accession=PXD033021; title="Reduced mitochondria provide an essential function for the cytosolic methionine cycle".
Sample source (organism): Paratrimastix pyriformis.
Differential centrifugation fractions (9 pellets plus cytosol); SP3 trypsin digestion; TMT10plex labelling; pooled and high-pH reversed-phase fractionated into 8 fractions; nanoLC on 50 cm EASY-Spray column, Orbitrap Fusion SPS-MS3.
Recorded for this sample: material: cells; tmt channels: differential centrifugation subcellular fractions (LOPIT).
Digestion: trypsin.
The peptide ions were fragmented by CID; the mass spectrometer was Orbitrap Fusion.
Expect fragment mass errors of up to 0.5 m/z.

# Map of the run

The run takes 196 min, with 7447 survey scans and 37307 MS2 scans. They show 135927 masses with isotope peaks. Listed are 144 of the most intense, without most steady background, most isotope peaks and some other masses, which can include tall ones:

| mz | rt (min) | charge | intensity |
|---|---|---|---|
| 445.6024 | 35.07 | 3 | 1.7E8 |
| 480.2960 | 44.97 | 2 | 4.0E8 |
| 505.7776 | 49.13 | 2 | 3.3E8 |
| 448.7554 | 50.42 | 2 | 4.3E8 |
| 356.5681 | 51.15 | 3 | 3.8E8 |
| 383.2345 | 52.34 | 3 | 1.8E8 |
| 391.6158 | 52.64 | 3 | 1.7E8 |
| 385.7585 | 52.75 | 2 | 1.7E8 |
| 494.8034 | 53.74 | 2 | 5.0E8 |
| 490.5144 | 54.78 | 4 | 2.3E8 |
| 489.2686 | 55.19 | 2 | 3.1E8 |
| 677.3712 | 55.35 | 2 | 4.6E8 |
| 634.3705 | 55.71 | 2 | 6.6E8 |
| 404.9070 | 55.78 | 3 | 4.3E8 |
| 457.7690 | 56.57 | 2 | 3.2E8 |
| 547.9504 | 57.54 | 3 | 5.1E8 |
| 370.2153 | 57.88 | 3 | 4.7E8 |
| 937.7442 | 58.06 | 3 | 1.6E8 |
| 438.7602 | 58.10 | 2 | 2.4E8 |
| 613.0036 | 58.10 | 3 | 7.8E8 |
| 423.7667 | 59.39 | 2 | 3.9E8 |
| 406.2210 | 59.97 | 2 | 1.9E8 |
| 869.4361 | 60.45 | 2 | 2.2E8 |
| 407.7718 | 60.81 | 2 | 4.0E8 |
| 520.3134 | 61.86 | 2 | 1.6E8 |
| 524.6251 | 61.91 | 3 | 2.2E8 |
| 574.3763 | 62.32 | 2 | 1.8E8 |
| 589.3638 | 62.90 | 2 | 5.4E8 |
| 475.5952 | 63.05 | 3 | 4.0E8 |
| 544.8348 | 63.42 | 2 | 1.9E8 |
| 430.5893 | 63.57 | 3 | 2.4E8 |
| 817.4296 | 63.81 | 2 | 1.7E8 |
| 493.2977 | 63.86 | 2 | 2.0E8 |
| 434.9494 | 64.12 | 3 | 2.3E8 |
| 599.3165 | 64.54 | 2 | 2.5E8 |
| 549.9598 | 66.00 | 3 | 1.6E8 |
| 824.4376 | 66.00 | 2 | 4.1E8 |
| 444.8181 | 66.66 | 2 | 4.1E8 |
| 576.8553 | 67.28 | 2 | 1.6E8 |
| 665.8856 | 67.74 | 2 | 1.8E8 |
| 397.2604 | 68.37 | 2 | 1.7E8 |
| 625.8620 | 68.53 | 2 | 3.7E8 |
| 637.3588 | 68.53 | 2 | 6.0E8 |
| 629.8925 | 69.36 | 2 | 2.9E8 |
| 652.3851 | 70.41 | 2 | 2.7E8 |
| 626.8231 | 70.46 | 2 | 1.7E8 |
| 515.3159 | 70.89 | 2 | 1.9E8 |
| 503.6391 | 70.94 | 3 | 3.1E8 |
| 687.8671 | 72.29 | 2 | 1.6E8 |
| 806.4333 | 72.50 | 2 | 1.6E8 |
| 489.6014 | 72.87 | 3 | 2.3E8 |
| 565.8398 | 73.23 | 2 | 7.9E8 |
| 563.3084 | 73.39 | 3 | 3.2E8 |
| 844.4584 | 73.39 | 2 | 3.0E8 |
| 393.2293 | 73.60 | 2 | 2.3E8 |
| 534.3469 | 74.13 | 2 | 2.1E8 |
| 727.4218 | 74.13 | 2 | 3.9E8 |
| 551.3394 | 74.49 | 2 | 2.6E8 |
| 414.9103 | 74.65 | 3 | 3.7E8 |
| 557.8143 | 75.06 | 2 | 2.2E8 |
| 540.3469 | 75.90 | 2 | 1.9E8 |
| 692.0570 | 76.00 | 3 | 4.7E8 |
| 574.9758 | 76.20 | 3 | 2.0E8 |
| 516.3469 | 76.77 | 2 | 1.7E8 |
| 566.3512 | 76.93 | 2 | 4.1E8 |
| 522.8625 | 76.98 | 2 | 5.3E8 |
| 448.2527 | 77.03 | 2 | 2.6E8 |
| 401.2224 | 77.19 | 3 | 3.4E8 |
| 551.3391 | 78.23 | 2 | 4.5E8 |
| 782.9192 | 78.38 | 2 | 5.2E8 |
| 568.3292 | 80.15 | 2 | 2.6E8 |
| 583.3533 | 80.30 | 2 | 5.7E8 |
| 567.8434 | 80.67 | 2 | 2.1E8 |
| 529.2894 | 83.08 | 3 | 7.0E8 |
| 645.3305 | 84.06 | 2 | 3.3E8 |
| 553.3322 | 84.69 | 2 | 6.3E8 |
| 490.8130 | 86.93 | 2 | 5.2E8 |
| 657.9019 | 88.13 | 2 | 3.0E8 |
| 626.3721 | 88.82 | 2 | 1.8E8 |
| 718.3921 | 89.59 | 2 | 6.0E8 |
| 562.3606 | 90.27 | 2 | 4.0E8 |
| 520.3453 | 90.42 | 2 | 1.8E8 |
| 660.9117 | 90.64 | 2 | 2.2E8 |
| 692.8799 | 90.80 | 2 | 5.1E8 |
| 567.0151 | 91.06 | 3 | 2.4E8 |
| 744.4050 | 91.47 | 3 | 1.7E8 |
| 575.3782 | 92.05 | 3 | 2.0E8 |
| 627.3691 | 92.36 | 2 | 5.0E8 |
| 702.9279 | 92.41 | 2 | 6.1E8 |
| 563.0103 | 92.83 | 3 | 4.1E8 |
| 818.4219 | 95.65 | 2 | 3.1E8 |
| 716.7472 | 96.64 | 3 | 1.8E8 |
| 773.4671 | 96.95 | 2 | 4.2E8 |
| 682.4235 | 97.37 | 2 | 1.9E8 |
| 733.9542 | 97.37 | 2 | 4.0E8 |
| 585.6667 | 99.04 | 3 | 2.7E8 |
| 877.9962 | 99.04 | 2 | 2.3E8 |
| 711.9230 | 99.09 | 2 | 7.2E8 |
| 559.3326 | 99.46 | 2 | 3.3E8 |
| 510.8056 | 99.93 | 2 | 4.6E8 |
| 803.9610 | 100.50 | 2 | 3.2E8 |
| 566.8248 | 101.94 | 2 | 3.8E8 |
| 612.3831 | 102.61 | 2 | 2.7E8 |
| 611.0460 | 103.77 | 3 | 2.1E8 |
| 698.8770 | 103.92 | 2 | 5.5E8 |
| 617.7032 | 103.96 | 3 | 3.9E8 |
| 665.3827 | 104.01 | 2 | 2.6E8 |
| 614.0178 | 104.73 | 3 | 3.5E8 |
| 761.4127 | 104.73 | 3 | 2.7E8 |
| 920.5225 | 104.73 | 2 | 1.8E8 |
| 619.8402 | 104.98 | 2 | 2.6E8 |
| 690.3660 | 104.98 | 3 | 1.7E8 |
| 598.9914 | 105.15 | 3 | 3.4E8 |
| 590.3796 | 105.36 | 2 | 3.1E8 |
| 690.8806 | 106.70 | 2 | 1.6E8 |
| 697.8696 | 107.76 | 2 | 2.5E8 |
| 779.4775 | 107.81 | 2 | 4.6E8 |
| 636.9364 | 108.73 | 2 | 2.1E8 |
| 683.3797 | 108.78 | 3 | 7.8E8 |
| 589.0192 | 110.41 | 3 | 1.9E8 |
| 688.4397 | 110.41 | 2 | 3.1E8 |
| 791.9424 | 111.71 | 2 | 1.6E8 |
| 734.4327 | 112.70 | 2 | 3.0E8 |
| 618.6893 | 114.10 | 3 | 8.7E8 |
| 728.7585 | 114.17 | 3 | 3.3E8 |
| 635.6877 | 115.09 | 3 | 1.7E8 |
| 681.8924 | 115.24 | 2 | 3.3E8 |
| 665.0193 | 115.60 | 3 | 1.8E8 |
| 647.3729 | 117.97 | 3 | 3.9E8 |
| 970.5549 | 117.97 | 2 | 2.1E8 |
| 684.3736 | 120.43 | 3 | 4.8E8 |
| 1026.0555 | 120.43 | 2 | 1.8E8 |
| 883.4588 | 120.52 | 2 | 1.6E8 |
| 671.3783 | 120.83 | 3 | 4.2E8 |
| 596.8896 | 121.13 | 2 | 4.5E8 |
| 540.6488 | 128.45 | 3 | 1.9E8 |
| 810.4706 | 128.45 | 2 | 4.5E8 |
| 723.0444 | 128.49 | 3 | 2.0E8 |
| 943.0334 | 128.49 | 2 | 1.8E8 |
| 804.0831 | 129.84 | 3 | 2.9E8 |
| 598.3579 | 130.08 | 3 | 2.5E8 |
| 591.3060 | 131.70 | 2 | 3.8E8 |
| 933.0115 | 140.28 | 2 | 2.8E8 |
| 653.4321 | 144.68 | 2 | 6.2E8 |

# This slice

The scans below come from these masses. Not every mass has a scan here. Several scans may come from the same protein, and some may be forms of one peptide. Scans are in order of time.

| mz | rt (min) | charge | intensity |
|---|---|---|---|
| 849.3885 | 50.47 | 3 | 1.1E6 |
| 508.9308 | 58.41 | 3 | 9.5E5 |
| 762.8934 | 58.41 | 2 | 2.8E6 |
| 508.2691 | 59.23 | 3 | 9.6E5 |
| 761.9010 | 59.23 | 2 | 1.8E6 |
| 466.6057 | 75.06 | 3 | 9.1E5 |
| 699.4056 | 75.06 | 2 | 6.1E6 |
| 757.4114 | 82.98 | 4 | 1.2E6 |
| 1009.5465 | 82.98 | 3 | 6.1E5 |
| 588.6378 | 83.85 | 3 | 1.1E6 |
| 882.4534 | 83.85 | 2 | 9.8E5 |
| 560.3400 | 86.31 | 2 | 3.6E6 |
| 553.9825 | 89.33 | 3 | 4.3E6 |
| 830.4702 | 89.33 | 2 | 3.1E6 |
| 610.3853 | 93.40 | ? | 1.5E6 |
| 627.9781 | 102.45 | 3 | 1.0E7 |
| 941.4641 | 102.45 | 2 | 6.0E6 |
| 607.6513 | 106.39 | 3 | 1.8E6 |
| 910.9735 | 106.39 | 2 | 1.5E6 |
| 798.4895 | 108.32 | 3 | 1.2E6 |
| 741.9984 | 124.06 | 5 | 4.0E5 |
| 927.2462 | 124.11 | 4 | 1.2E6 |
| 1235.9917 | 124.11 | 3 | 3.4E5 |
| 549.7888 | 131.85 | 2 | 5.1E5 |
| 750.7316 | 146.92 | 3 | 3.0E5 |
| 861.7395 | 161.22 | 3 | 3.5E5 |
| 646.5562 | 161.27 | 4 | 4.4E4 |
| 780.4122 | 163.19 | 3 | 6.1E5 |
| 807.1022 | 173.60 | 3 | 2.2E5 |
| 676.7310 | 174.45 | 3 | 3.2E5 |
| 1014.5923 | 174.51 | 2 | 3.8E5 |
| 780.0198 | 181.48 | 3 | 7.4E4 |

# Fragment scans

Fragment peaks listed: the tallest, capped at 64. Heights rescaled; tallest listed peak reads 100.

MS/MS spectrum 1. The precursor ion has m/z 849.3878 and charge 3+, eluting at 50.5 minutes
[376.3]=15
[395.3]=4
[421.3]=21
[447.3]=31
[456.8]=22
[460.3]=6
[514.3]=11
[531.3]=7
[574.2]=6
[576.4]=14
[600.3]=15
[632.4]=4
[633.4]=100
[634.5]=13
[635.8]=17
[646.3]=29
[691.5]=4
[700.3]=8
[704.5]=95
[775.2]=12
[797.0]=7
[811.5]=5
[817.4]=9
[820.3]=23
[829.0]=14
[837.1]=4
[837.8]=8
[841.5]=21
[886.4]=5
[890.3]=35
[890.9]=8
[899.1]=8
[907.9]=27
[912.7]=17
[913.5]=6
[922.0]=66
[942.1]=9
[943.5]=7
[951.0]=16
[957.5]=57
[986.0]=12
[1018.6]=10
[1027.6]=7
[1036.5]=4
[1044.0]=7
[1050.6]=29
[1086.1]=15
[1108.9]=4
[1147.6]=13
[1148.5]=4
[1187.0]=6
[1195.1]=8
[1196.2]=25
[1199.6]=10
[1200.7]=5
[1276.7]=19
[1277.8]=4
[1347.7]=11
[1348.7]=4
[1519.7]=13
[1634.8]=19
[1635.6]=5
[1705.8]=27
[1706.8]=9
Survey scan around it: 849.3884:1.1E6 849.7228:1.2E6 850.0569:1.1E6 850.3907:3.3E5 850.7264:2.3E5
Peptide: [TMT6plex]-TEADEDQEEAGDDAHAGEAK[TMT6plex]
Assignment confidence: near certain, 99%
From: Methionine aminopeptidase 2 (PAPYR_4890, A0ABQ8UIP8)
What each peak is: 376.3 is y1, 421.3 is y6++, 447.3 is y2, 456.8 is y7++, 460.3 is b2, 514.3 is y8++ or b3-NH3, 531.3 is b3, 576.4 is y3, 600.3 is y10++, 633.4 is y4, 634.5 is y4 iso1, 635.8 is y11++, 646.3 is b4, 691.5 is y12-H2O++, 700.3 is y12++, 704.5 is y5, 775.2 is b5, 829.0 is y14++, 841.5 is y6, 886.4 is y15++, 890.3 is b6, 912.7 is y7, 913.5 is y7 iso1, 922.0 is b15++, 942.1 is y16-H2O++, 951.0 is y16++, 957.5 is b16++, 986.0 is b17++, 1018.6 is b7, 1027.6 is y8, 1044.0 is y18++, 1050.6 is b18++, 1086.1 is b19++, 1108.9 is y19++, 1147.6 is b8, 1148.5 is b8 iso1, 1199.6 is y10, 1200.7 is y10 iso1, 1276.7 is b9, 1277.8 is b9 iso1, 1347.7 is b10, 1348.7 is b10 iso1, 1519.7 is b12, 1634.8 is b13, 1635.6 is b13 iso1, 1705.8 is b14, 1706.8 is b14 iso1

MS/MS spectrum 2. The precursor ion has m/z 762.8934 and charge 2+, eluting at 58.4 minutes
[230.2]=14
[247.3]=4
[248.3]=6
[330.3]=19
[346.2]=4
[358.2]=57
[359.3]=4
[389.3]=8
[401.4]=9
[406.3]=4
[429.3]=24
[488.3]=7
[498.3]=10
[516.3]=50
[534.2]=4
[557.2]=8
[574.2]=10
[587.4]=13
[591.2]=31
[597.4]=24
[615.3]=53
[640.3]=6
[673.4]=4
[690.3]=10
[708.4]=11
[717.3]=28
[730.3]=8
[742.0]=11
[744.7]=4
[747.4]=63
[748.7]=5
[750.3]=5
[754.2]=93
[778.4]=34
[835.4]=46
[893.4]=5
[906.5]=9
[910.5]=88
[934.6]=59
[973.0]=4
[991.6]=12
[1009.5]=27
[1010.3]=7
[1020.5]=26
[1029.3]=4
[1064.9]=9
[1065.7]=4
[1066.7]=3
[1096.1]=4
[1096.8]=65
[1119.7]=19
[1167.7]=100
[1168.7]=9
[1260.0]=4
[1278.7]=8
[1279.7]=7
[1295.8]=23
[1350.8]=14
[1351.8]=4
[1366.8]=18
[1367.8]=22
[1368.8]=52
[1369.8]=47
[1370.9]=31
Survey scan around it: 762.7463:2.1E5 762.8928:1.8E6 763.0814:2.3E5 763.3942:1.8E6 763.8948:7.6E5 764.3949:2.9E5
Peptide: [TMT6plex]-QASVYGVGQC[Carbamidomethyl]AR
Assignment confidence: near certain, 99%
From: Ran-binding protein 6 (PAPYR_8082, A0ABQ8UEQ8)
What each peak is: 330.3 is a1, 358.2 is b1, 359.3 is b1 iso1, 401.4 is a2, 406.3 is y3, 429.3 is b2, 488.3 is a3, 498.3 is b3-H2O, 516.3 is b3, 534.2 is y4, 574.2 is y5-NH3, 587.4 is a4, 591.2 is y5, 597.4 is b4-H2O, 615.3 is b4, 673.4 is y6-NH3, 690.3 is y6, 730.3 is y7-NH3, 747.4 is y7, 750.3 is a5, 754.2 is parent-H2O++, 778.4 is b5, 835.4 is b6, 893.4 is y8-NH3, 906.5 is a7, 910.5 is y8, 934.6 is b7, 991.6 is b8, 1009.5 is y9, 1010.3 is y9 iso1, 1096.8 is y10, 1119.7 is b9, 1167.7 is y11, 1168.7 is y11 iso1, 1350.8 is b11, 1351.8 is b11 iso1

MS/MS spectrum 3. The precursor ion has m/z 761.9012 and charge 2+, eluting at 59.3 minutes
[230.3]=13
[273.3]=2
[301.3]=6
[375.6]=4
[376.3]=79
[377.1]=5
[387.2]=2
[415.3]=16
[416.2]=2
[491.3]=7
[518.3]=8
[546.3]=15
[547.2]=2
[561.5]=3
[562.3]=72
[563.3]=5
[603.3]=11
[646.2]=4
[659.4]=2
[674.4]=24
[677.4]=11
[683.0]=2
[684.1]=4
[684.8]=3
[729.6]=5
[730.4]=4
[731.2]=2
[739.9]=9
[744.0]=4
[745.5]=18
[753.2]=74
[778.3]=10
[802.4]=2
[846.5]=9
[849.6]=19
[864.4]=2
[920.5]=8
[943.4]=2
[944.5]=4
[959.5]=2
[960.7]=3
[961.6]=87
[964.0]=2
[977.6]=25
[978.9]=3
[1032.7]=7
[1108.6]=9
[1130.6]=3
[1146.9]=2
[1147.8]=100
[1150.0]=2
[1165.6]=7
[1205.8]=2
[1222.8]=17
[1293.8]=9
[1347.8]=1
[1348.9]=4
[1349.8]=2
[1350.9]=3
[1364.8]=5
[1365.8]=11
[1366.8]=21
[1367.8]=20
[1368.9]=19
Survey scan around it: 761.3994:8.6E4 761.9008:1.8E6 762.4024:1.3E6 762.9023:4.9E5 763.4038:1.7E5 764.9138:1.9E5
Peptide: [TMT6plex]-ANMGAATDADK[TMT6plex]
Assignment confidence: near certain, 99%
From: Glutathione S-transferase (PAPYR_4971, A0ABQ8UN82)
What each peak is: 273.3 is a1, 301.3 is b1, 376.3 is y1, 415.3 is b2, 416.2 is b2 iso1, 491.3 is y2, 518.3 is a3, 546.3 is b3, 547.2 is b3 iso1, 562.3 is y3, 563.3 is y3 iso1, 603.3 is b4, 674.4 is b5, 677.4 is y4, 745.5 is b6, 753.2 is parent-H2O++, 778.3 is y5, 846.5 is b7, 849.6 is y6, 920.5 is y7, 944.5 is b8-NH3, 961.6 is b8, 977.6 is y8, 1032.7 is b9, 1108.6 is y9, 1130.6 is b10-NH3, 1147.8 is b10, 1222.8 is y10

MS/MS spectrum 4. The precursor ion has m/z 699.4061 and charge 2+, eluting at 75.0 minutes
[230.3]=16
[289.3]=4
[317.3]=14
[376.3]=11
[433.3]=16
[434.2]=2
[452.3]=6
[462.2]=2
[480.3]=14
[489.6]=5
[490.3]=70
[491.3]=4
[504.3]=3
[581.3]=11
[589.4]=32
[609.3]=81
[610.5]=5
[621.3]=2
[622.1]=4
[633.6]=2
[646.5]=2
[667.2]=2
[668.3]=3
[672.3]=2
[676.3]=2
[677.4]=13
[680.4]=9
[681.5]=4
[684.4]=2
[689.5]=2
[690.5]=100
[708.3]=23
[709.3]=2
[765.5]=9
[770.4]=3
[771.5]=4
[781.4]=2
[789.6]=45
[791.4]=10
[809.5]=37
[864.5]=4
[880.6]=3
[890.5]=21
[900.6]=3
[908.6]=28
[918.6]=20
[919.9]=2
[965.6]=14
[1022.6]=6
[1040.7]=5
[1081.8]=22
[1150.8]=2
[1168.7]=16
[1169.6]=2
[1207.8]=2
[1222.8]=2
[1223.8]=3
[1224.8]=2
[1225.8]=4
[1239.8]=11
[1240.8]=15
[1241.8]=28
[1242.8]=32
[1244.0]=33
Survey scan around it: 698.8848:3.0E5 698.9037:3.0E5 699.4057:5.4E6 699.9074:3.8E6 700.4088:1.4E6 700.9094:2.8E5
Peptide: [TMT6plex]-SYEVTVGGK[TMT6plex]
Assignment confidence: near certain, 99%
From: Methionine aminopeptidase 2 (PAPYR_4890, A0ABQ8UIP8)
What each peak is: 289.3 is a1, 317.3 is b1, 376.3 is y1, 433.3 is y2, 434.2 is y2 iso1, 452.3 is a2, 462.2 is b2-H2O, 480.3 is b2, 490.3 is y3, 491.3 is y3 iso1, 581.3 is a3, 589.4 is y4, 609.3 is b3, 680.4 is a4, 708.3 is b4, 709.3 is b4 iso1, 771.5 is y6-H2O, 789.6 is y6, 791.4 is b5-H2O, 809.5 is b5, 880.6 is a6, 890.5 is b6-H2O, 900.6 is y7-H2O, 908.6 is b6, 918.6 is y7, 965.6 is b7, 1022.6 is b8, 1081.8 is y8

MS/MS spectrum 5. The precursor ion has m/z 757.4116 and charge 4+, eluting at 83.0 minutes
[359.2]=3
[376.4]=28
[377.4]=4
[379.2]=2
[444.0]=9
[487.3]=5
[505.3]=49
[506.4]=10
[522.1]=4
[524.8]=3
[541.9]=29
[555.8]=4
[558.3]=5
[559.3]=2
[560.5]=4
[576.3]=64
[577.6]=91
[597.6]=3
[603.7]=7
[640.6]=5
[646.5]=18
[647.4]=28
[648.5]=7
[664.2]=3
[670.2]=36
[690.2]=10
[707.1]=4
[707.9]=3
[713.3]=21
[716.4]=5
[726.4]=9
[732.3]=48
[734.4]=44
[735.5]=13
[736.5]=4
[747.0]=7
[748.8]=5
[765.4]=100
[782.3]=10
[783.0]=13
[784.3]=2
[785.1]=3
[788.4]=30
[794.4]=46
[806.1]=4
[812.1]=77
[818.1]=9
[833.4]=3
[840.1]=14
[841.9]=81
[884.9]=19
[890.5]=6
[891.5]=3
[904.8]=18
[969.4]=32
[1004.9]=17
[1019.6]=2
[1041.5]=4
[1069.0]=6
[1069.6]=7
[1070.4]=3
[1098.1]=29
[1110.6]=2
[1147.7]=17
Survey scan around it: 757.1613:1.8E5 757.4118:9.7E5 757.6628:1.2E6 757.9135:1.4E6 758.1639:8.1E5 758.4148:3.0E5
Peptide: [TMT6plex]-K[TMT6plex]AVEPVAPQNADEEAEGVSAAEK[TMT6plex]
Assignment confidence: near certain, 99%
From: Methionine aminopeptidase 2 (PAPYR_4890, A0ABQ8UIP8)
What each peak is: 376.4 is y1, 377.4 is y1 iso1, 379.2 is b3++, 444.0 is b4++, 487.3 is y2-H2O, 505.3 is y2, 506.4 is y2 iso1, 541.9 is b6++, 558.3 is y3-H2O, 576.3 is y3, 577.6 is b7++, 647.4 is y4, 648.5 is y4 iso1, 690.2 is b9++, 716.4 is y5-H2O, 732.3 is y12++, 734.4 is y5, 735.5 is y5 iso1, 747.0 is b10++, 833.4 is y6, 840.1 is b12++, 890.5 is y7, 891.5 is y7 iso1, 904.8 is b13++, 969.4 is b14++, 1004.9 is b15++, 1019.6 is y8, 1069.0 is b16++, 1098.1 is b17++

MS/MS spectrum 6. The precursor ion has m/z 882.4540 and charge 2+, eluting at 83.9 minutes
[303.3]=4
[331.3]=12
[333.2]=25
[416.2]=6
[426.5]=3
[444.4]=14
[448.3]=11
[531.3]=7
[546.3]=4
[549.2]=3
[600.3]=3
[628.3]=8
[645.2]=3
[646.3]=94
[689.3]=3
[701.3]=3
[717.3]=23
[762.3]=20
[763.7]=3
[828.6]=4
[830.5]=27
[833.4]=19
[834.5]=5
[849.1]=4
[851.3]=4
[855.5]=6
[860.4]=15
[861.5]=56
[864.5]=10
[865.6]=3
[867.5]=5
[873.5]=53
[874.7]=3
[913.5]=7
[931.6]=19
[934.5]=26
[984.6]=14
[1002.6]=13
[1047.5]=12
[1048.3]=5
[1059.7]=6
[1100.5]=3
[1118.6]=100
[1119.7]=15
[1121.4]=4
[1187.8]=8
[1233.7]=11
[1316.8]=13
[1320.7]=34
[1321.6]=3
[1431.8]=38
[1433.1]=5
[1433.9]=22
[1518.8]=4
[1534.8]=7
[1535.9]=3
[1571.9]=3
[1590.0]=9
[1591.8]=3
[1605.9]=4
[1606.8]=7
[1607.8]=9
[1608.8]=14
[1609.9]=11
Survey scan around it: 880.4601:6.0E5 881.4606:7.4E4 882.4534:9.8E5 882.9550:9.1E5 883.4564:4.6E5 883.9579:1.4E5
Peptide: [TMT6plex]-TISDALTAGQEDSAR
Assignment confidence: near certain, 99%
From: Ran-binding protein 6 (PAPYR_8082, A0ABQ8UEQ8)
What each peak is: 303.3 is a1, 331.3 is b1, 333.2 is y3, 416.2 is a2, 426.5 is b2-H2O, 444.4 is b2, 448.3 is y4, 531.3 is b3, 628.3 is b4-H2O, 646.3 is b4, 717.3 is b5 or y14++, 762.3 is y7, 830.5 is b6, 833.4 is y8, 834.5 is y8 iso1, 873.5 is parent-H2O++, 913.5 is b7-H2O, 931.6 is b7, 934.5 is y9, 984.6 is b8-H2O, 1002.6 is b8, 1047.5 is y10, 1048.3 is y10 iso1, 1059.7 is b9, 1100.5 is y11-H2O, 1118.6 is y11, 1119.7 is y11 iso1, 1187.8 is b10, 1233.7 is y12, 1316.8 is b11, 1320.7 is y13, 1321.6 is y13 iso1, 1431.8 is b12, 1433.9 is y14, 1518.8 is b13, 1571.9 is b14-H2O, 1590.0 is b14

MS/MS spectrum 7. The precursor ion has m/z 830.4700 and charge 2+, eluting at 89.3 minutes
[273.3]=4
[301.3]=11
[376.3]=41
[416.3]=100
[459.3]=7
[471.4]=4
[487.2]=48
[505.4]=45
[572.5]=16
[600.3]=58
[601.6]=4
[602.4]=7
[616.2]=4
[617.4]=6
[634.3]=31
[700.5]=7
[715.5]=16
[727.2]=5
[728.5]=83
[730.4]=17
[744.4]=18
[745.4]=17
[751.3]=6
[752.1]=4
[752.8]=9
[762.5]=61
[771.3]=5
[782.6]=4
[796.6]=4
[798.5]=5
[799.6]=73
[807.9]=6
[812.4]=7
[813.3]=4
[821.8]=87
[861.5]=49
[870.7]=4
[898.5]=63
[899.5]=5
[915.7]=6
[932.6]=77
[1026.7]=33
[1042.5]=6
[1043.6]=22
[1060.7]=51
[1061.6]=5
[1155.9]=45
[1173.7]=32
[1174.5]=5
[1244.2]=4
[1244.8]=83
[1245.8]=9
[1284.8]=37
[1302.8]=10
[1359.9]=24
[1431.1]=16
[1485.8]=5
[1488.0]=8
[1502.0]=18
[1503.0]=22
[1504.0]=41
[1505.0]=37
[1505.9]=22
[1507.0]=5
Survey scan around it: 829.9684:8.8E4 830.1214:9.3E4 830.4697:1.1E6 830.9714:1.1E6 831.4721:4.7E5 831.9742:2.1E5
Peptide: [TMT6plex]-ADALQAVQEEK[TMT6plex]
Assignment confidence: near certain, 99%
From: Ran-binding protein 6 (PAPYR_8082, A0ABQ8UEQ8)
What each peak is: 273.3 is a1, 301.3 is b1, 376.3 is y1, 416.3 is b2, 459.3 is a3, 487.2 is b3, 505.4 is y2, 572.5 is a4, 600.3 is b4, 617.4 is y3-NH3, 634.3 is y3, 700.5 is a5, 728.5 is b5, 744.4 is y4-H2O, 762.5 is y4, 782.6 is b6-NH3, 799.6 is b6, 821.8 is parent-H2O++, 861.5 is y5, 870.7 is a7, 898.5 is b7, 899.5 is b7 iso1, 915.7 is y6-NH3, 932.6 is y6, 1026.7 is b8, 1042.5 is y7-H2O, 1043.6 is y7-NH3, 1060.7 is y7, 1061.6 is y7 iso1, 1155.9 is b9, 1173.7 is y8, 1244.8 is y9, 1245.8 is y9 iso1, 1284.8 is b10, 1359.9 is y10

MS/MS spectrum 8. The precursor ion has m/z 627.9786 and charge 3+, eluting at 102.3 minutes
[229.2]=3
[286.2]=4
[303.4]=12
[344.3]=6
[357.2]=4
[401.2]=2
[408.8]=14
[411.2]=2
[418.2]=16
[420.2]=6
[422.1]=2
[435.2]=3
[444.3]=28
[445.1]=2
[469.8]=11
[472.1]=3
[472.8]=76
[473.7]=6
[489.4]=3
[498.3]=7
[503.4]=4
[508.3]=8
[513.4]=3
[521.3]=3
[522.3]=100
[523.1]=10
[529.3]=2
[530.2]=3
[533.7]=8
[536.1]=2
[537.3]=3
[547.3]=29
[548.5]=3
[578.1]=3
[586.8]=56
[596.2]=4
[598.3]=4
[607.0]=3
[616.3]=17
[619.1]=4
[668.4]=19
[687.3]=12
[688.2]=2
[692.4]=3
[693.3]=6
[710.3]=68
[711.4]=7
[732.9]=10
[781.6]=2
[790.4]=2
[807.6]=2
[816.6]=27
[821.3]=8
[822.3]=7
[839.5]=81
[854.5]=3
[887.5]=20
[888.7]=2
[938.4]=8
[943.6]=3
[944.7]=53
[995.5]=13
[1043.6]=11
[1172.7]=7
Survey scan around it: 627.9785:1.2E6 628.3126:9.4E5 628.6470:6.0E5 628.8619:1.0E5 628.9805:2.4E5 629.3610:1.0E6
Peptide: [TMT6plex]-LC[Carbamidomethyl]LAEAGVEYEDQR
Assignment confidence: near certain, 99%
From: Glutathione S-transferase (PAPYR_4971, A0ABQ8UN82)
What each peak is: 286.2 is y2-NH3, 303.4 is y2, 408.8 is b5++, 418.2 is y3, 444.3 is b6++, 469.8 is y7++, 472.8 is b7++, 498.3 is y8++, 503.4 is b2, 522.3 is b8++, 529.3 is y4-H2O, 530.2 is y4-NH3, 533.7 is y9++, 547.3 is y4, 586.8 is b9++, 616.3 is b3, 668.4 is b10++, 687.3 is b4, 688.2 is b4 iso1, 692.4 is y5-H2O, 710.3 is y5, 711.4 is y5 iso1, 732.9 is b11++, 790.4 is b12++, 816.6 is b5, 821.3 is y6-H2O, 839.5 is y6, 854.5 is b13++, 887.5 is b6, 888.7 is b6 iso1, 938.4 is y7, 944.7 is b7, 995.5 is y8, 1043.6 is b8, 1172.7 is b9

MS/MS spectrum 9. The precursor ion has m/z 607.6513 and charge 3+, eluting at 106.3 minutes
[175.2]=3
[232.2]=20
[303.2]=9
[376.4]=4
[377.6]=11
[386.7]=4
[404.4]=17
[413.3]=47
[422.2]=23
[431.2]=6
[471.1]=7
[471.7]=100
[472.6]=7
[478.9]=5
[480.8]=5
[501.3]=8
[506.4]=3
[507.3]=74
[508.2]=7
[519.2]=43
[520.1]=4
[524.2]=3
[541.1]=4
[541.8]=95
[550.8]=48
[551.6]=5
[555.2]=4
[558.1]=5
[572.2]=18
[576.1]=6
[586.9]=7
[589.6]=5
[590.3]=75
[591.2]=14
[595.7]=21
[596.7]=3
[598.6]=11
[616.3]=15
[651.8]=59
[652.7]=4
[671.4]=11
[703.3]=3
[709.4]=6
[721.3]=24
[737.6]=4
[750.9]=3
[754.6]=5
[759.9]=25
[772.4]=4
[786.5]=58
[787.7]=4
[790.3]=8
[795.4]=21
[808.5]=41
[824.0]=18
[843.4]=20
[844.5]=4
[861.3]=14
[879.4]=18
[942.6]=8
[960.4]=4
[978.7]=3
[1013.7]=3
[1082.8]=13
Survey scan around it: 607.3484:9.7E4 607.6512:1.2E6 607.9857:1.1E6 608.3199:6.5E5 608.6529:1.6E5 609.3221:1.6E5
Peptide: [TMT6plex]-EQAITAVASMADTAGR
Assignment confidence: near certain, 99%
From: Ran-binding protein 6 (PAPYR_8082, A0ABQ8UEQ8)
What each peak is: 175.2 is y1, 232.2 is y2, 303.2 is y3, 404.4 is y4 or y8++, 422.2 is b6++, 431.2 is y9-H2O++, 471.7 is b7++, 501.3 is y5-H2O, 507.3 is b8++, 519.2 is y5, 520.1 is y5 iso1, 541.8 is b9-H2O++, 550.8 is b9++, 572.2 is y6-H2O, 590.3 is y6, 591.2 is y6 iso1, 616.3 is b10++, 651.8 is b11++, 671.4 is b4, 703.3 is y7-H2O, 709.4 is b12++, 721.3 is y7, 750.9 is b13-H2O++, 759.9 is b13++, 772.4 is b5, 786.5 is b14-H2O++, 790.3 is y8-H2O, 795.4 is b14++, 808.5 is y8, 824.0 is b15++, 843.4 is b6, 844.5 is b6 iso1, 861.3 is y9-H2O, 879.4 is y9, 942.6 is b7, 960.4 is y10-H2O, 1013.7 is b8

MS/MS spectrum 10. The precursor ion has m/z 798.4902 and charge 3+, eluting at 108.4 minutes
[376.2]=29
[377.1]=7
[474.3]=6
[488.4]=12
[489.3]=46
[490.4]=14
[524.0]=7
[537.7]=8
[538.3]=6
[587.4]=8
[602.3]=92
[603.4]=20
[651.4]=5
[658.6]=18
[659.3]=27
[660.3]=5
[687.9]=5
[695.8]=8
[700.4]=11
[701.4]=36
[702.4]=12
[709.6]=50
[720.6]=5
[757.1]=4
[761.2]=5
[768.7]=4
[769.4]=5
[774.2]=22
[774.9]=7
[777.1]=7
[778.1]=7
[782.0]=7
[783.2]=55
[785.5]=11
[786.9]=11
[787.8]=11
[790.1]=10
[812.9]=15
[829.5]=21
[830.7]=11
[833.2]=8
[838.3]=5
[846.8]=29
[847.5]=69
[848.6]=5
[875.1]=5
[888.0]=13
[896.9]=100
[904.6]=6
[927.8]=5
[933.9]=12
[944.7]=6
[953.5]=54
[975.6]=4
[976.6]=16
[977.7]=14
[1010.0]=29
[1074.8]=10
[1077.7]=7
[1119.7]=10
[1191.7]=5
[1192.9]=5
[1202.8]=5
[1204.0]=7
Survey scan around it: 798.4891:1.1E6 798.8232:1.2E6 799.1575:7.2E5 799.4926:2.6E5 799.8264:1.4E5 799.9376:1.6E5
Peptide: [TMT6plex]-K[TMT6plex]APGYVQNTFQVIIK[TMT6plex]
Assignment confidence: near certain, 99%
From: Ran-binding protein 6 (PAPYR_8082, A0ABQ8UEQ8)
What each peak is: 376.2 is y1, 377.1 is y1 iso1, 488.4 is b5++, 489.3 is y2, 490.4 is y2 iso1, 587.4 is b1, 602.3 is y3, 603.4 is y3 iso1, 651.4 is y9-H2O++, 659.3 is b8++, 700.4 is b9-H2O++, 701.4 is y4, 702.4 is y4 iso1, 709.6 is b9++, 774.2 is b10-H2O++, 783.2 is b10++, 829.5 is y5, 830.7 is y5 iso1, 846.8 is b11++, 896.9 is b12++, 953.5 is b13++, 975.6 is b5, 976.6 is y6, 1010.0 is b14++, 1074.8 is b6, 1077.7 is y7, 1191.7 is y8, 1192.9 is y8 iso1, 1202.8 is b7

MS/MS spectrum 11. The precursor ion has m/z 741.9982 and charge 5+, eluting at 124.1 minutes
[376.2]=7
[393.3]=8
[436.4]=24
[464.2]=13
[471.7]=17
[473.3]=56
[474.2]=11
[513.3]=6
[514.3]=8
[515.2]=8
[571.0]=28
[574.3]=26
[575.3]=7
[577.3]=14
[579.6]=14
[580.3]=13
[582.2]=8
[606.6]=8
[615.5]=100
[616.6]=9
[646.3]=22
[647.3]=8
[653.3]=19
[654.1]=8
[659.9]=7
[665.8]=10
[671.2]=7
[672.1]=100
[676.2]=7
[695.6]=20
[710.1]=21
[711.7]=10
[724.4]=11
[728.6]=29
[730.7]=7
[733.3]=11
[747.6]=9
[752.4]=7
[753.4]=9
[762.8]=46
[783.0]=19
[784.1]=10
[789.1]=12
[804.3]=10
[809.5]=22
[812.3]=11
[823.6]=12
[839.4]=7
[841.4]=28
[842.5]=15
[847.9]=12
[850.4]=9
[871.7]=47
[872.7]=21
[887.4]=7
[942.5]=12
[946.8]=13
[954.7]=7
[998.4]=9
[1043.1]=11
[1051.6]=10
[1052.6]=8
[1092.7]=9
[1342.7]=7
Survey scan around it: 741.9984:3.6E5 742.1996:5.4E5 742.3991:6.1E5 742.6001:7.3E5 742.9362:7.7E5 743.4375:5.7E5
Peptide: [TMT6plex]-ESEAPAQSEALPTDGAASAAVPVTAAAAAPSLTPK[TMT6plex]
Assignment confidence: very likely, 90%
From: Methionine aminopeptidase 2 (PAPYR_4890, A0ABQ8UIP8)
What each peak is: 376.2 is y1, 436.4 is y6++, 471.7 is y7++ or b7++, 473.3 is y2, 474.2 is y2 iso1, 574.3 is y3, 615.5 is b10++, 646.3 is b4, 647.3 is b4 iso1, 672.1 is b11++, 762.8 is y14++, 871.7 is y6, 872.7 is y6 iso1, 942.5 is y7 or b7, 1342.7 is b11

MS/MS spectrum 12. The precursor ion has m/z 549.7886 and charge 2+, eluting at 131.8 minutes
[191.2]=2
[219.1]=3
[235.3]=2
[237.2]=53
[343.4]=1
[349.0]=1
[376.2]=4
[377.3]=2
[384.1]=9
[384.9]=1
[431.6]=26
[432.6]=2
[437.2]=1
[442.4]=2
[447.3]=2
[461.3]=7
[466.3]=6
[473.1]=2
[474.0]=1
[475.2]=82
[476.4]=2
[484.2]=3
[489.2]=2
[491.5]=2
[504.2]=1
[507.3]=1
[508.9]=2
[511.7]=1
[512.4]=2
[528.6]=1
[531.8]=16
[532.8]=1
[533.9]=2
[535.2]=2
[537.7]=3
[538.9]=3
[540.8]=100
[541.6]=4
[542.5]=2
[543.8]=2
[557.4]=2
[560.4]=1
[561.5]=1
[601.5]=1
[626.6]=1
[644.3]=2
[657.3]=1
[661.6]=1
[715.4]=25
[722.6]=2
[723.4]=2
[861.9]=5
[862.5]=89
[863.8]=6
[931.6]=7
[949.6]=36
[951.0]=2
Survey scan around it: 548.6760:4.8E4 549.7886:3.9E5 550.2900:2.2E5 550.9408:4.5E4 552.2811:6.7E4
Peptide: [TMT6plex]-IVDSAFSM
Assignment confidence: near certain, 99%
From: Methionine aminopeptidase 2 (PAPYR_4890, A0ABQ8UIP8)
What each peak is: 219.1 is y2-H2O, 237.2 is y2, 384.1 is y3, 442.4 is b2, 540.8 is parent-H2O++, 644.3 is b4, 715.4 is b5, 862.5 is b6, 931.6 is b7-H2O, 949.6 is b7

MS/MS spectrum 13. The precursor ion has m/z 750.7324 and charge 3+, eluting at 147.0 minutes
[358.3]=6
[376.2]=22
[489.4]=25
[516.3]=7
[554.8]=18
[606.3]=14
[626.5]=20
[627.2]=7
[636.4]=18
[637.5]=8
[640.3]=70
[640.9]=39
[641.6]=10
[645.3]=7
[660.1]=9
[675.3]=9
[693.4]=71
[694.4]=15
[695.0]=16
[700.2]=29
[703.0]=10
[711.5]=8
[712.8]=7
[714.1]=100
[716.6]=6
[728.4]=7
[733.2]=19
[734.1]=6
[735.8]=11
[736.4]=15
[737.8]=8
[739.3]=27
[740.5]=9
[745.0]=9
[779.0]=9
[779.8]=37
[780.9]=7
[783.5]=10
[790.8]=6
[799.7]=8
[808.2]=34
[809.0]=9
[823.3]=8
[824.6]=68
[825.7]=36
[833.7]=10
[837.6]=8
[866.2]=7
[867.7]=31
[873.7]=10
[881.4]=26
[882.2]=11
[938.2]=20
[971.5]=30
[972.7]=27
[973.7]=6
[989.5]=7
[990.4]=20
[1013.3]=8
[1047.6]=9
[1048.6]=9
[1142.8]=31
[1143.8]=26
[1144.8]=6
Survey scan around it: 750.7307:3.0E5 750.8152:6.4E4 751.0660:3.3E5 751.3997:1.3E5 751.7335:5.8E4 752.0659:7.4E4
Peptide: [TMT6plex]-QFTPYFEHFMGFLK[TMT6plex]
Assignment confidence: near certain, 99%
From: Ran-binding protein 6 (PAPYR_8082, A0ABQ8UEQ8)
What each peak is: 376.2 is y1, 489.4 is y2, 554.8 is y7++, 606.3 is b3, 636.4 is y3, 637.5 is y3 iso1, 640.3 is b8++, 693.4 is y4, 694.4 is y4 iso1, 714.1 is b9++, 745.0 is parent-H2O+++, 779.8 is b10++, 808.2 is b11++, 823.3 is y11++, 824.6 is y5, 825.7 is y5 iso1, 873.7 is y12++, 881.4 is b12++, 938.2 is b13++ or y13-H2O++, 971.5 is y6, 1142.8 is b7, 1143.8 is b7 iso1

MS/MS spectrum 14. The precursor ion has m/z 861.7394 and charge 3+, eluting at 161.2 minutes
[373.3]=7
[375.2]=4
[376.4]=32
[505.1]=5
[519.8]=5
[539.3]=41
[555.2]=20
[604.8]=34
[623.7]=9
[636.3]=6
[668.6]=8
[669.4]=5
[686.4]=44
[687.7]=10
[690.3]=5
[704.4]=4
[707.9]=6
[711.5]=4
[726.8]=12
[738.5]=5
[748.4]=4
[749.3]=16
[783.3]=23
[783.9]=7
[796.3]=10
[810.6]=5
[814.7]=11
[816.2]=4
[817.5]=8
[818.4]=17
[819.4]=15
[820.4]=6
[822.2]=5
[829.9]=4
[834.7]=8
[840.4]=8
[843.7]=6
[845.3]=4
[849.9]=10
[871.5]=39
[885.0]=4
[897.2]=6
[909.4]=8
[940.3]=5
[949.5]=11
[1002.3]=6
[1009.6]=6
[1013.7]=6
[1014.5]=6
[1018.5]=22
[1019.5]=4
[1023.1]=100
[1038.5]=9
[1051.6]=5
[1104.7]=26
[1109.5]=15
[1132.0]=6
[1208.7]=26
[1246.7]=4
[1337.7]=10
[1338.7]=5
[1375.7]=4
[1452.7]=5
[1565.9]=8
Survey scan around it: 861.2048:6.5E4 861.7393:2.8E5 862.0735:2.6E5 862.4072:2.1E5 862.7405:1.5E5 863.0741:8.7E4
Peptide: [TMT6plex]-C[Carbamidomethyl]DMIC[Carbamidomethyl]EAVEDLM[Oxidation]GQFYK[TMT6plex]
Assignment confidence: near certain, 99%
From: Glutathione S-transferase (PAPYR_4971, A0ABQ8UN82)
What each peak is: 376.4 is y1, 505.1 is b2, 539.3 is y2, 555.2 is b7++, 604.8 is b8++, 623.7 is y8++, 636.3 is b3, 686.4 is y3, 726.8 is b10++, 749.3 is b4, 783.3 is b11++, 871.5 is y5, 909.4 is b5, 949.5 is b14++, 1018.5 is y6, 1019.5 is y6 iso1, 1023.1 is b15++, 1038.5 is b6, 1104.7 is b16++, 1109.5 is b7, 1208.7 is b8, 1246.7 is y8, 1337.7 is b9, 1338.7 is b9 iso1, 1375.7 is y9, 1452.7 is b10

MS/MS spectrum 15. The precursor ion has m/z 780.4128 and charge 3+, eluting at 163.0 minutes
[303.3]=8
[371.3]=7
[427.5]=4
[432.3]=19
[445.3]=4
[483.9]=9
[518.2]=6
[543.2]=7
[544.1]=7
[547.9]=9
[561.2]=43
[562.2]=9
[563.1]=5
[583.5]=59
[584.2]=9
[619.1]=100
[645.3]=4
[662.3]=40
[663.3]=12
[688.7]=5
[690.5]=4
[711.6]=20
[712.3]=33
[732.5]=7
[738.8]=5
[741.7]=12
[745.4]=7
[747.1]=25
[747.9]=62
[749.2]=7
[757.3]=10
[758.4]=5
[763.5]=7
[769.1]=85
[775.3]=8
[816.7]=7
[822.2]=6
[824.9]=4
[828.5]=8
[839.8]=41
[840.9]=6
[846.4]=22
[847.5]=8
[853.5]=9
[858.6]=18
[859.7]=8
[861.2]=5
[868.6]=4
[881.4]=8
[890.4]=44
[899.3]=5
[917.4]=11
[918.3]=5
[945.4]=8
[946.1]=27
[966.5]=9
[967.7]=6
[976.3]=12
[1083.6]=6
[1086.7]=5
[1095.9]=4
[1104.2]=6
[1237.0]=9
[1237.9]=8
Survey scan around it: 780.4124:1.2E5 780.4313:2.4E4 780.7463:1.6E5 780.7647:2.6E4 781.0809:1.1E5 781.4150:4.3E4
Peptide: [TMT6plex]-NTPPDVLQAAWAALTEEQR
Assignment confidence: near certain, 99%
From: Ran-binding protein 6 (PAPYR_8082, A0ABQ8UEQ8)
What each peak is: 303.3 is y2, 432.3 is y3, 445.3 is b2, 483.9 is b7++, 547.9 is b8++, 561.2 is y4, 562.2 is y4 iso1, 583.5 is b9++, 619.1 is b10++, 645.3 is y5-NH3, 662.3 is y5, 663.3 is y5 iso1, 712.3 is b11++, 747.9 is b12++, 775.3 is y6, 839.8 is b14++, 846.4 is y7, 847.5 is y7 iso1, 853.5 is b6, 890.4 is b15++, 917.4 is y8, 918.3 is y8 iso1, 966.5 is b7, 967.7 is b7 iso1

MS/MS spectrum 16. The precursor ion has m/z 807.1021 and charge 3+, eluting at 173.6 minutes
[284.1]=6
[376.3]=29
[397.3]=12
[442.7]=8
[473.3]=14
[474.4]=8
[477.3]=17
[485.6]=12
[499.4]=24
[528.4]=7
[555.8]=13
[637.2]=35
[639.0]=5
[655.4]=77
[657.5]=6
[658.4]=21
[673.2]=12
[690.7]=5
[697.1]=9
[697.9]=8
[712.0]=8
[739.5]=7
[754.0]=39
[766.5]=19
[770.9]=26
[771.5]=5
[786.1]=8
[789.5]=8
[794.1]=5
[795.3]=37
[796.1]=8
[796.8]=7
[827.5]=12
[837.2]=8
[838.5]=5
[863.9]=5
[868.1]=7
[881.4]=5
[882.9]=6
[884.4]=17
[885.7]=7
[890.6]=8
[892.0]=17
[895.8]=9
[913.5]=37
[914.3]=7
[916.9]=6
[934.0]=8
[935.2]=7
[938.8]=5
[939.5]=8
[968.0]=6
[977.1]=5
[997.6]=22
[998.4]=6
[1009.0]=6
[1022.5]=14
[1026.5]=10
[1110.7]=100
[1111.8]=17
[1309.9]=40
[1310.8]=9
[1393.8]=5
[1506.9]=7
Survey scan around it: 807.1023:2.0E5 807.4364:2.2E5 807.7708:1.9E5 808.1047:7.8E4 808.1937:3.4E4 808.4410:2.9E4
Peptide: [TMT6plex]-GGQWPELLPWLFEC[Carbamidomethyl]TK[TMT6plex]
Assignment confidence: near certain, 99%
From: Ran-binding protein 6 (PAPYR_8082, A0ABQ8UEQ8)
What each peak is: 376.3 is y1, 442.7 is b6++, 477.3 is y2, 499.4 is b7++, 555.8 is b8++, 637.2 is y3, 655.4 is y8++, 658.4 is b4, 712.0 is y9++, 754.0 is b11++, 766.5 is y4, 827.5 is b12++, 881.4 is y12++, 882.9 is b13-H2O++, 884.4 is b6, 892.0 is b13++, 913.5 is y5, 914.3 is y5 iso1, 997.6 is b7, 998.4 is b7 iso1, 1022.5 is b15++, 1026.5 is y6, 1110.7 is b8, 1111.8 is b8 iso1, 1309.9 is y8, 1310.8 is y8 iso1, 1393.8 is b10, 1506.9 is b11

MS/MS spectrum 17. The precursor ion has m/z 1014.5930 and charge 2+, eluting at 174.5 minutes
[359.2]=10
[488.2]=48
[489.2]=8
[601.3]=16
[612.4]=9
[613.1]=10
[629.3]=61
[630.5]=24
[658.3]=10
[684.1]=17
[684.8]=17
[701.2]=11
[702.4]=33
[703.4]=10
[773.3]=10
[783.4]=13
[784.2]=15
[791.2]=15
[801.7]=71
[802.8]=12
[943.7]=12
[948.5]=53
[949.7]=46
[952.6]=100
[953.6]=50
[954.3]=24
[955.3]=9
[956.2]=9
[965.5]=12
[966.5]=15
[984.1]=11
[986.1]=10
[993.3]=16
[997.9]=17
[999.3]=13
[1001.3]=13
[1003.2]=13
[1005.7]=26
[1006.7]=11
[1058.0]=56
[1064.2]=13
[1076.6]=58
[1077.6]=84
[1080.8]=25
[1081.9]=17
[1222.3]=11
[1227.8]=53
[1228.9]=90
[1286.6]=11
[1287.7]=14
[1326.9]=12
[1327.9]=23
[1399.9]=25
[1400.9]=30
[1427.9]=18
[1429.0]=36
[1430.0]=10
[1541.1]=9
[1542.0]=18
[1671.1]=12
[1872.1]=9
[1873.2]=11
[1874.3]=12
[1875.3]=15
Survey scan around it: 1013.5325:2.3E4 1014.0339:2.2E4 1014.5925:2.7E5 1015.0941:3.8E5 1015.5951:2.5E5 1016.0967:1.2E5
Peptide: [TMT6plex]-EELTVFQPLIPLMLR
Assignment confidence: near certain, 99%
From: Ran-binding protein 6 (PAPYR_8082, A0ABQ8UEQ8)
What each peak is: 359.2 is b1, 488.2 is b2, 489.2 is b2 iso1, 601.3 is b3, 612.4 is y5-NH3, 629.3 is y5, 630.5 is y5 iso1, 702.4 is b4, 703.4 is b4 iso1, 783.4 is b5-H2O, 801.7 is b5, 802.8 is b5 iso1, 948.5 is b6, 952.6 is y8, 953.6 is y8 iso1, 1005.7 is parent-H2O++, 1076.6 is b7, 1080.8 is y9, 1081.9 is y9 iso1, 1227.8 is y10, 1286.6 is b9, 1326.9 is y11, 1399.9 is b10, 1427.9 is y12, 1541.1 is y13

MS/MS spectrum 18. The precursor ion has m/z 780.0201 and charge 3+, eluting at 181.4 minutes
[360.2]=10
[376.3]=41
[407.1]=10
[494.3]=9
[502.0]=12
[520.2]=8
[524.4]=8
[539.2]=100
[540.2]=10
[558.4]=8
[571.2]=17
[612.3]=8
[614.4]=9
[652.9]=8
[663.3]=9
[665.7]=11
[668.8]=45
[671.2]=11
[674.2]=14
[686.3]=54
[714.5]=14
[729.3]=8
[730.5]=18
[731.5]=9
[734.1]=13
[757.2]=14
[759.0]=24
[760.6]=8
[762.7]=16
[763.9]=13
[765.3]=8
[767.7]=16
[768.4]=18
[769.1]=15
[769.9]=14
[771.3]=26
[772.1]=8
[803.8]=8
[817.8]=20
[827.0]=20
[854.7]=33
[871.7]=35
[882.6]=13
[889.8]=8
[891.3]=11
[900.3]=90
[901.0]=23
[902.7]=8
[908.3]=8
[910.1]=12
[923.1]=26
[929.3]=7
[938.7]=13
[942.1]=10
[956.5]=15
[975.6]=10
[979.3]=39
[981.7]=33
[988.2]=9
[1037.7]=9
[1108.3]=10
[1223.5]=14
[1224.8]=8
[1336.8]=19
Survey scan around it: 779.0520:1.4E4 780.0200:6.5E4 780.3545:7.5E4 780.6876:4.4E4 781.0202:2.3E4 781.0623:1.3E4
Relative to scan 14, this peptide measures about 245.16 Da lighter. The peaks in common include scan 14's y1, y2, y3 and y5. Shifted by that mass, divided by the ion's charge: that scan's b14++ to 827.0, b15++ to 900.3, b16++ to 981.7.
Peptide: C[Carbamidomethyl]DMIC[Carbamidomethyl]EAVEDLMGQFYK[TMT6plex]
Assignment confidence: near certain, 98%
From: Glutathione S-transferase (PAPYR_4971, A0ABQ8UN82)
What each peak is: 376.3 is y1, 407.1 is b3, 502.0 is y6++ or b4-H2O, 520.2 is b4, 539.2 is y2, 540.2 is y2 iso1, 558.4 is y7++, 612.3 is b10++, 668.8 is b11++, 686.3 is y3, 762.7 is b13++, 765.3 is y11++, 817.8 is b14-H2O++, 827.0 is b14++, 871.7 is y5, 900.3 is b15++, 910.1 is y13++, 979.3 is b8, 981.7 is b16++, 1108.3 is b9, 1223.5 is b10

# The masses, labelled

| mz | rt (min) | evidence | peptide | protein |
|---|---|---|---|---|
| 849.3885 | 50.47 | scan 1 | [TMT6plex]-TEADEDQEEAGDDAHAGEAK[TMT6plex] | Methionine aminopeptidase 2 (A0ABQ8UIP8) |
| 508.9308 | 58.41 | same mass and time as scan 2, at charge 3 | [TMT6plex]-QASVYGVGQC[Carbamidomethyl]AR | Ran-binding protein 6 (A0ABQ8UEQ8) |
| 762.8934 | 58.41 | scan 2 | [TMT6plex]-QASVYGVGQC[Carbamidomethyl]AR | Ran-binding protein 6 (A0ABQ8UEQ8) |
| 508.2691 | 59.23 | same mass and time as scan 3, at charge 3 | [TMT6plex]-ANMGAATDADK[TMT6plex] | Glutathione S-transferase (A0ABQ8UN82) |
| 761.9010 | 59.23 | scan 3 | [TMT6plex]-ANMGAATDADK[TMT6plex] | Glutathione S-transferase (A0ABQ8UN82) |
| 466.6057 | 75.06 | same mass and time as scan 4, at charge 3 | [TMT6plex]-SYEVTVGGK[TMT6plex] | Methionine aminopeptidase 2 (A0ABQ8UIP8) |
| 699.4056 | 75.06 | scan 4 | [TMT6plex]-SYEVTVGGK[TMT6plex] | Methionine aminopeptidase 2 (A0ABQ8UIP8) |
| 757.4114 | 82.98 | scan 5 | [TMT6plex]-K[TMT6plex]AVEPVAPQNADEEAEGVSAAEK[TMT6plex] | Methionine aminopeptidase 2 (A0ABQ8UIP8) |
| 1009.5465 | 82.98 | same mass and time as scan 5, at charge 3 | [TMT6plex]-K[TMT6plex]AVEPVAPQNADEEAEGVSAAEK[TMT6plex] | Methionine aminopeptidase 2 (A0ABQ8UIP8) |
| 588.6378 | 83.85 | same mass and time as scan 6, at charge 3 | [TMT6plex]-TISDALTAGQEDSAR | Ran-binding protein 6 (A0ABQ8UEQ8) |
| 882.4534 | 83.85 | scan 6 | [TMT6plex]-TISDALTAGQEDSAR | Ran-binding protein 6 (A0ABQ8UEQ8) |
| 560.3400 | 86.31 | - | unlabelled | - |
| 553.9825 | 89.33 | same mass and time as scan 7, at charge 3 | [TMT6plex]-ADALQAVQEEK[TMT6plex] | Ran-binding protein 6 (A0ABQ8UEQ8) |
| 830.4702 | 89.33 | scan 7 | [TMT6plex]-ADALQAVQEEK[TMT6plex] | Ran-binding protein 6 (A0ABQ8UEQ8) |
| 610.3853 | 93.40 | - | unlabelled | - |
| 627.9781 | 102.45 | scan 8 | [TMT6plex]-LC[Carbamidomethyl]LAEAGVEYEDQR | Glutathione S-transferase (A0ABQ8UN82) |
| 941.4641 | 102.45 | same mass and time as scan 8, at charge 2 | [TMT6plex]-LC[Carbamidomethyl]LAEAGVEYEDQR | Glutathione S-transferase (A0ABQ8UN82) |
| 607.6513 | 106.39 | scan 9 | [TMT6plex]-EQAITAVASMADTAGR | Ran-binding protein 6 (A0ABQ8UEQ8) |
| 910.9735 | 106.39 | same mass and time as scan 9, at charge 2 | [TMT6plex]-EQAITAVASMADTAGR | Ran-binding protein 6 (A0ABQ8UEQ8) |
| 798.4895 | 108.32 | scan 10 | [TMT6plex]-K[TMT6plex]APGYVQNTFQVIIK[TMT6plex] | Ran-binding protein 6 (A0ABQ8UEQ8) |
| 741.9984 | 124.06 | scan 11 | [TMT6plex]-ESEAPAQSEALPTDGAASAAVPVTAAAAAPSLTPK[TMT6plex] | Methionine aminopeptidase 2 (A0ABQ8UIP8) |
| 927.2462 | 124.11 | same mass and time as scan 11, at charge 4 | [TMT6plex]-ESEAPAQSEALPTDGAASAAVPVTAAAAAPSLTPK[TMT6plex] | Methionine aminopeptidase 2 (A0ABQ8UIP8) |
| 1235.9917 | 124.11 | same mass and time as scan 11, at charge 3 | [TMT6plex]-ESEAPAQSEALPTDGAASAAVPVTAAAAAPSLTPK[TMT6plex] | Methionine aminopeptidase 2 (A0ABQ8UIP8) |
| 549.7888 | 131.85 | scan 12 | [TMT6plex]-IVDSAFSM | Methionine aminopeptidase 2 (A0ABQ8UIP8) |
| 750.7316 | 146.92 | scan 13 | [TMT6plex]-QFTPYFEHFMGFLK[TMT6plex] | Ran-binding protein 6 (A0ABQ8UEQ8) |
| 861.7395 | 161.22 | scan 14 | [TMT6plex]-C[Carbamidomethyl]DMIC[Carbamidomethyl]EAVEDLM[Oxidation]GQFYK[TMT6plex] | Glutathione S-transferase (A0ABQ8UN82) |
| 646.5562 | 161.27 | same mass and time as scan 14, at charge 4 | [TMT6plex]-C[Carbamidomethyl]DMIC[Carbamidomethyl]EAVEDLM[Oxidation]GQFYK[TMT6plex] | Glutathione S-transferase (A0ABQ8UN82) |
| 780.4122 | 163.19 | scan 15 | [TMT6plex]-NTPPDVLQAAWAALTEEQR | Ran-binding protein 6 (A0ABQ8UEQ8) |
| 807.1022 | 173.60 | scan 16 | [TMT6plex]-GGQWPELLPWLFEC[Carbamidomethyl]TK[TMT6plex] | Ran-binding protein 6 (A0ABQ8UEQ8) |
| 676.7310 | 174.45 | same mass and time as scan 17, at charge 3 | [TMT6plex]-EELTVFQPLIPLMLR | Ran-binding protein 6 (A0ABQ8UEQ8) |
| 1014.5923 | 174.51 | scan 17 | [TMT6plex]-EELTVFQPLIPLMLR | Ran-binding protein 6 (A0ABQ8UEQ8) |
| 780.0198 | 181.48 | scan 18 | C[Carbamidomethyl]DMIC[Carbamidomethyl]EAVEDLMGQFYK[TMT6plex] | Glutathione S-transferase (A0ABQ8UN82) |

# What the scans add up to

- Scans 1, 4, 5, 11 and 12: 5 peptides of Methionine aminopeptidase 2 (PAPYR_4890, A0ABQ8UIP8). These scans cover residues 11-33, 46-100, 256-263 and 306-314 of its 476 residues.
- Scans 2, 6, 7, 9, 10, 13, 15, 16 and 17: 9 peptides of Ran-binding protein 6 (PAPYR_8082, A0ABQ8UEQ8). These scans cover residues 156-166, 191-206, 273-302, 380-394, 616-645, 1034-1045 and 1176-1194 of its 1201 residues.
- Scans 3, 8, 14 and 18: 3 peptides of Glutathione S-transferase (PAPYR_4971, A0ABQ8UN82). These scans cover residues 390-403 and 458-485 of its 565 residues.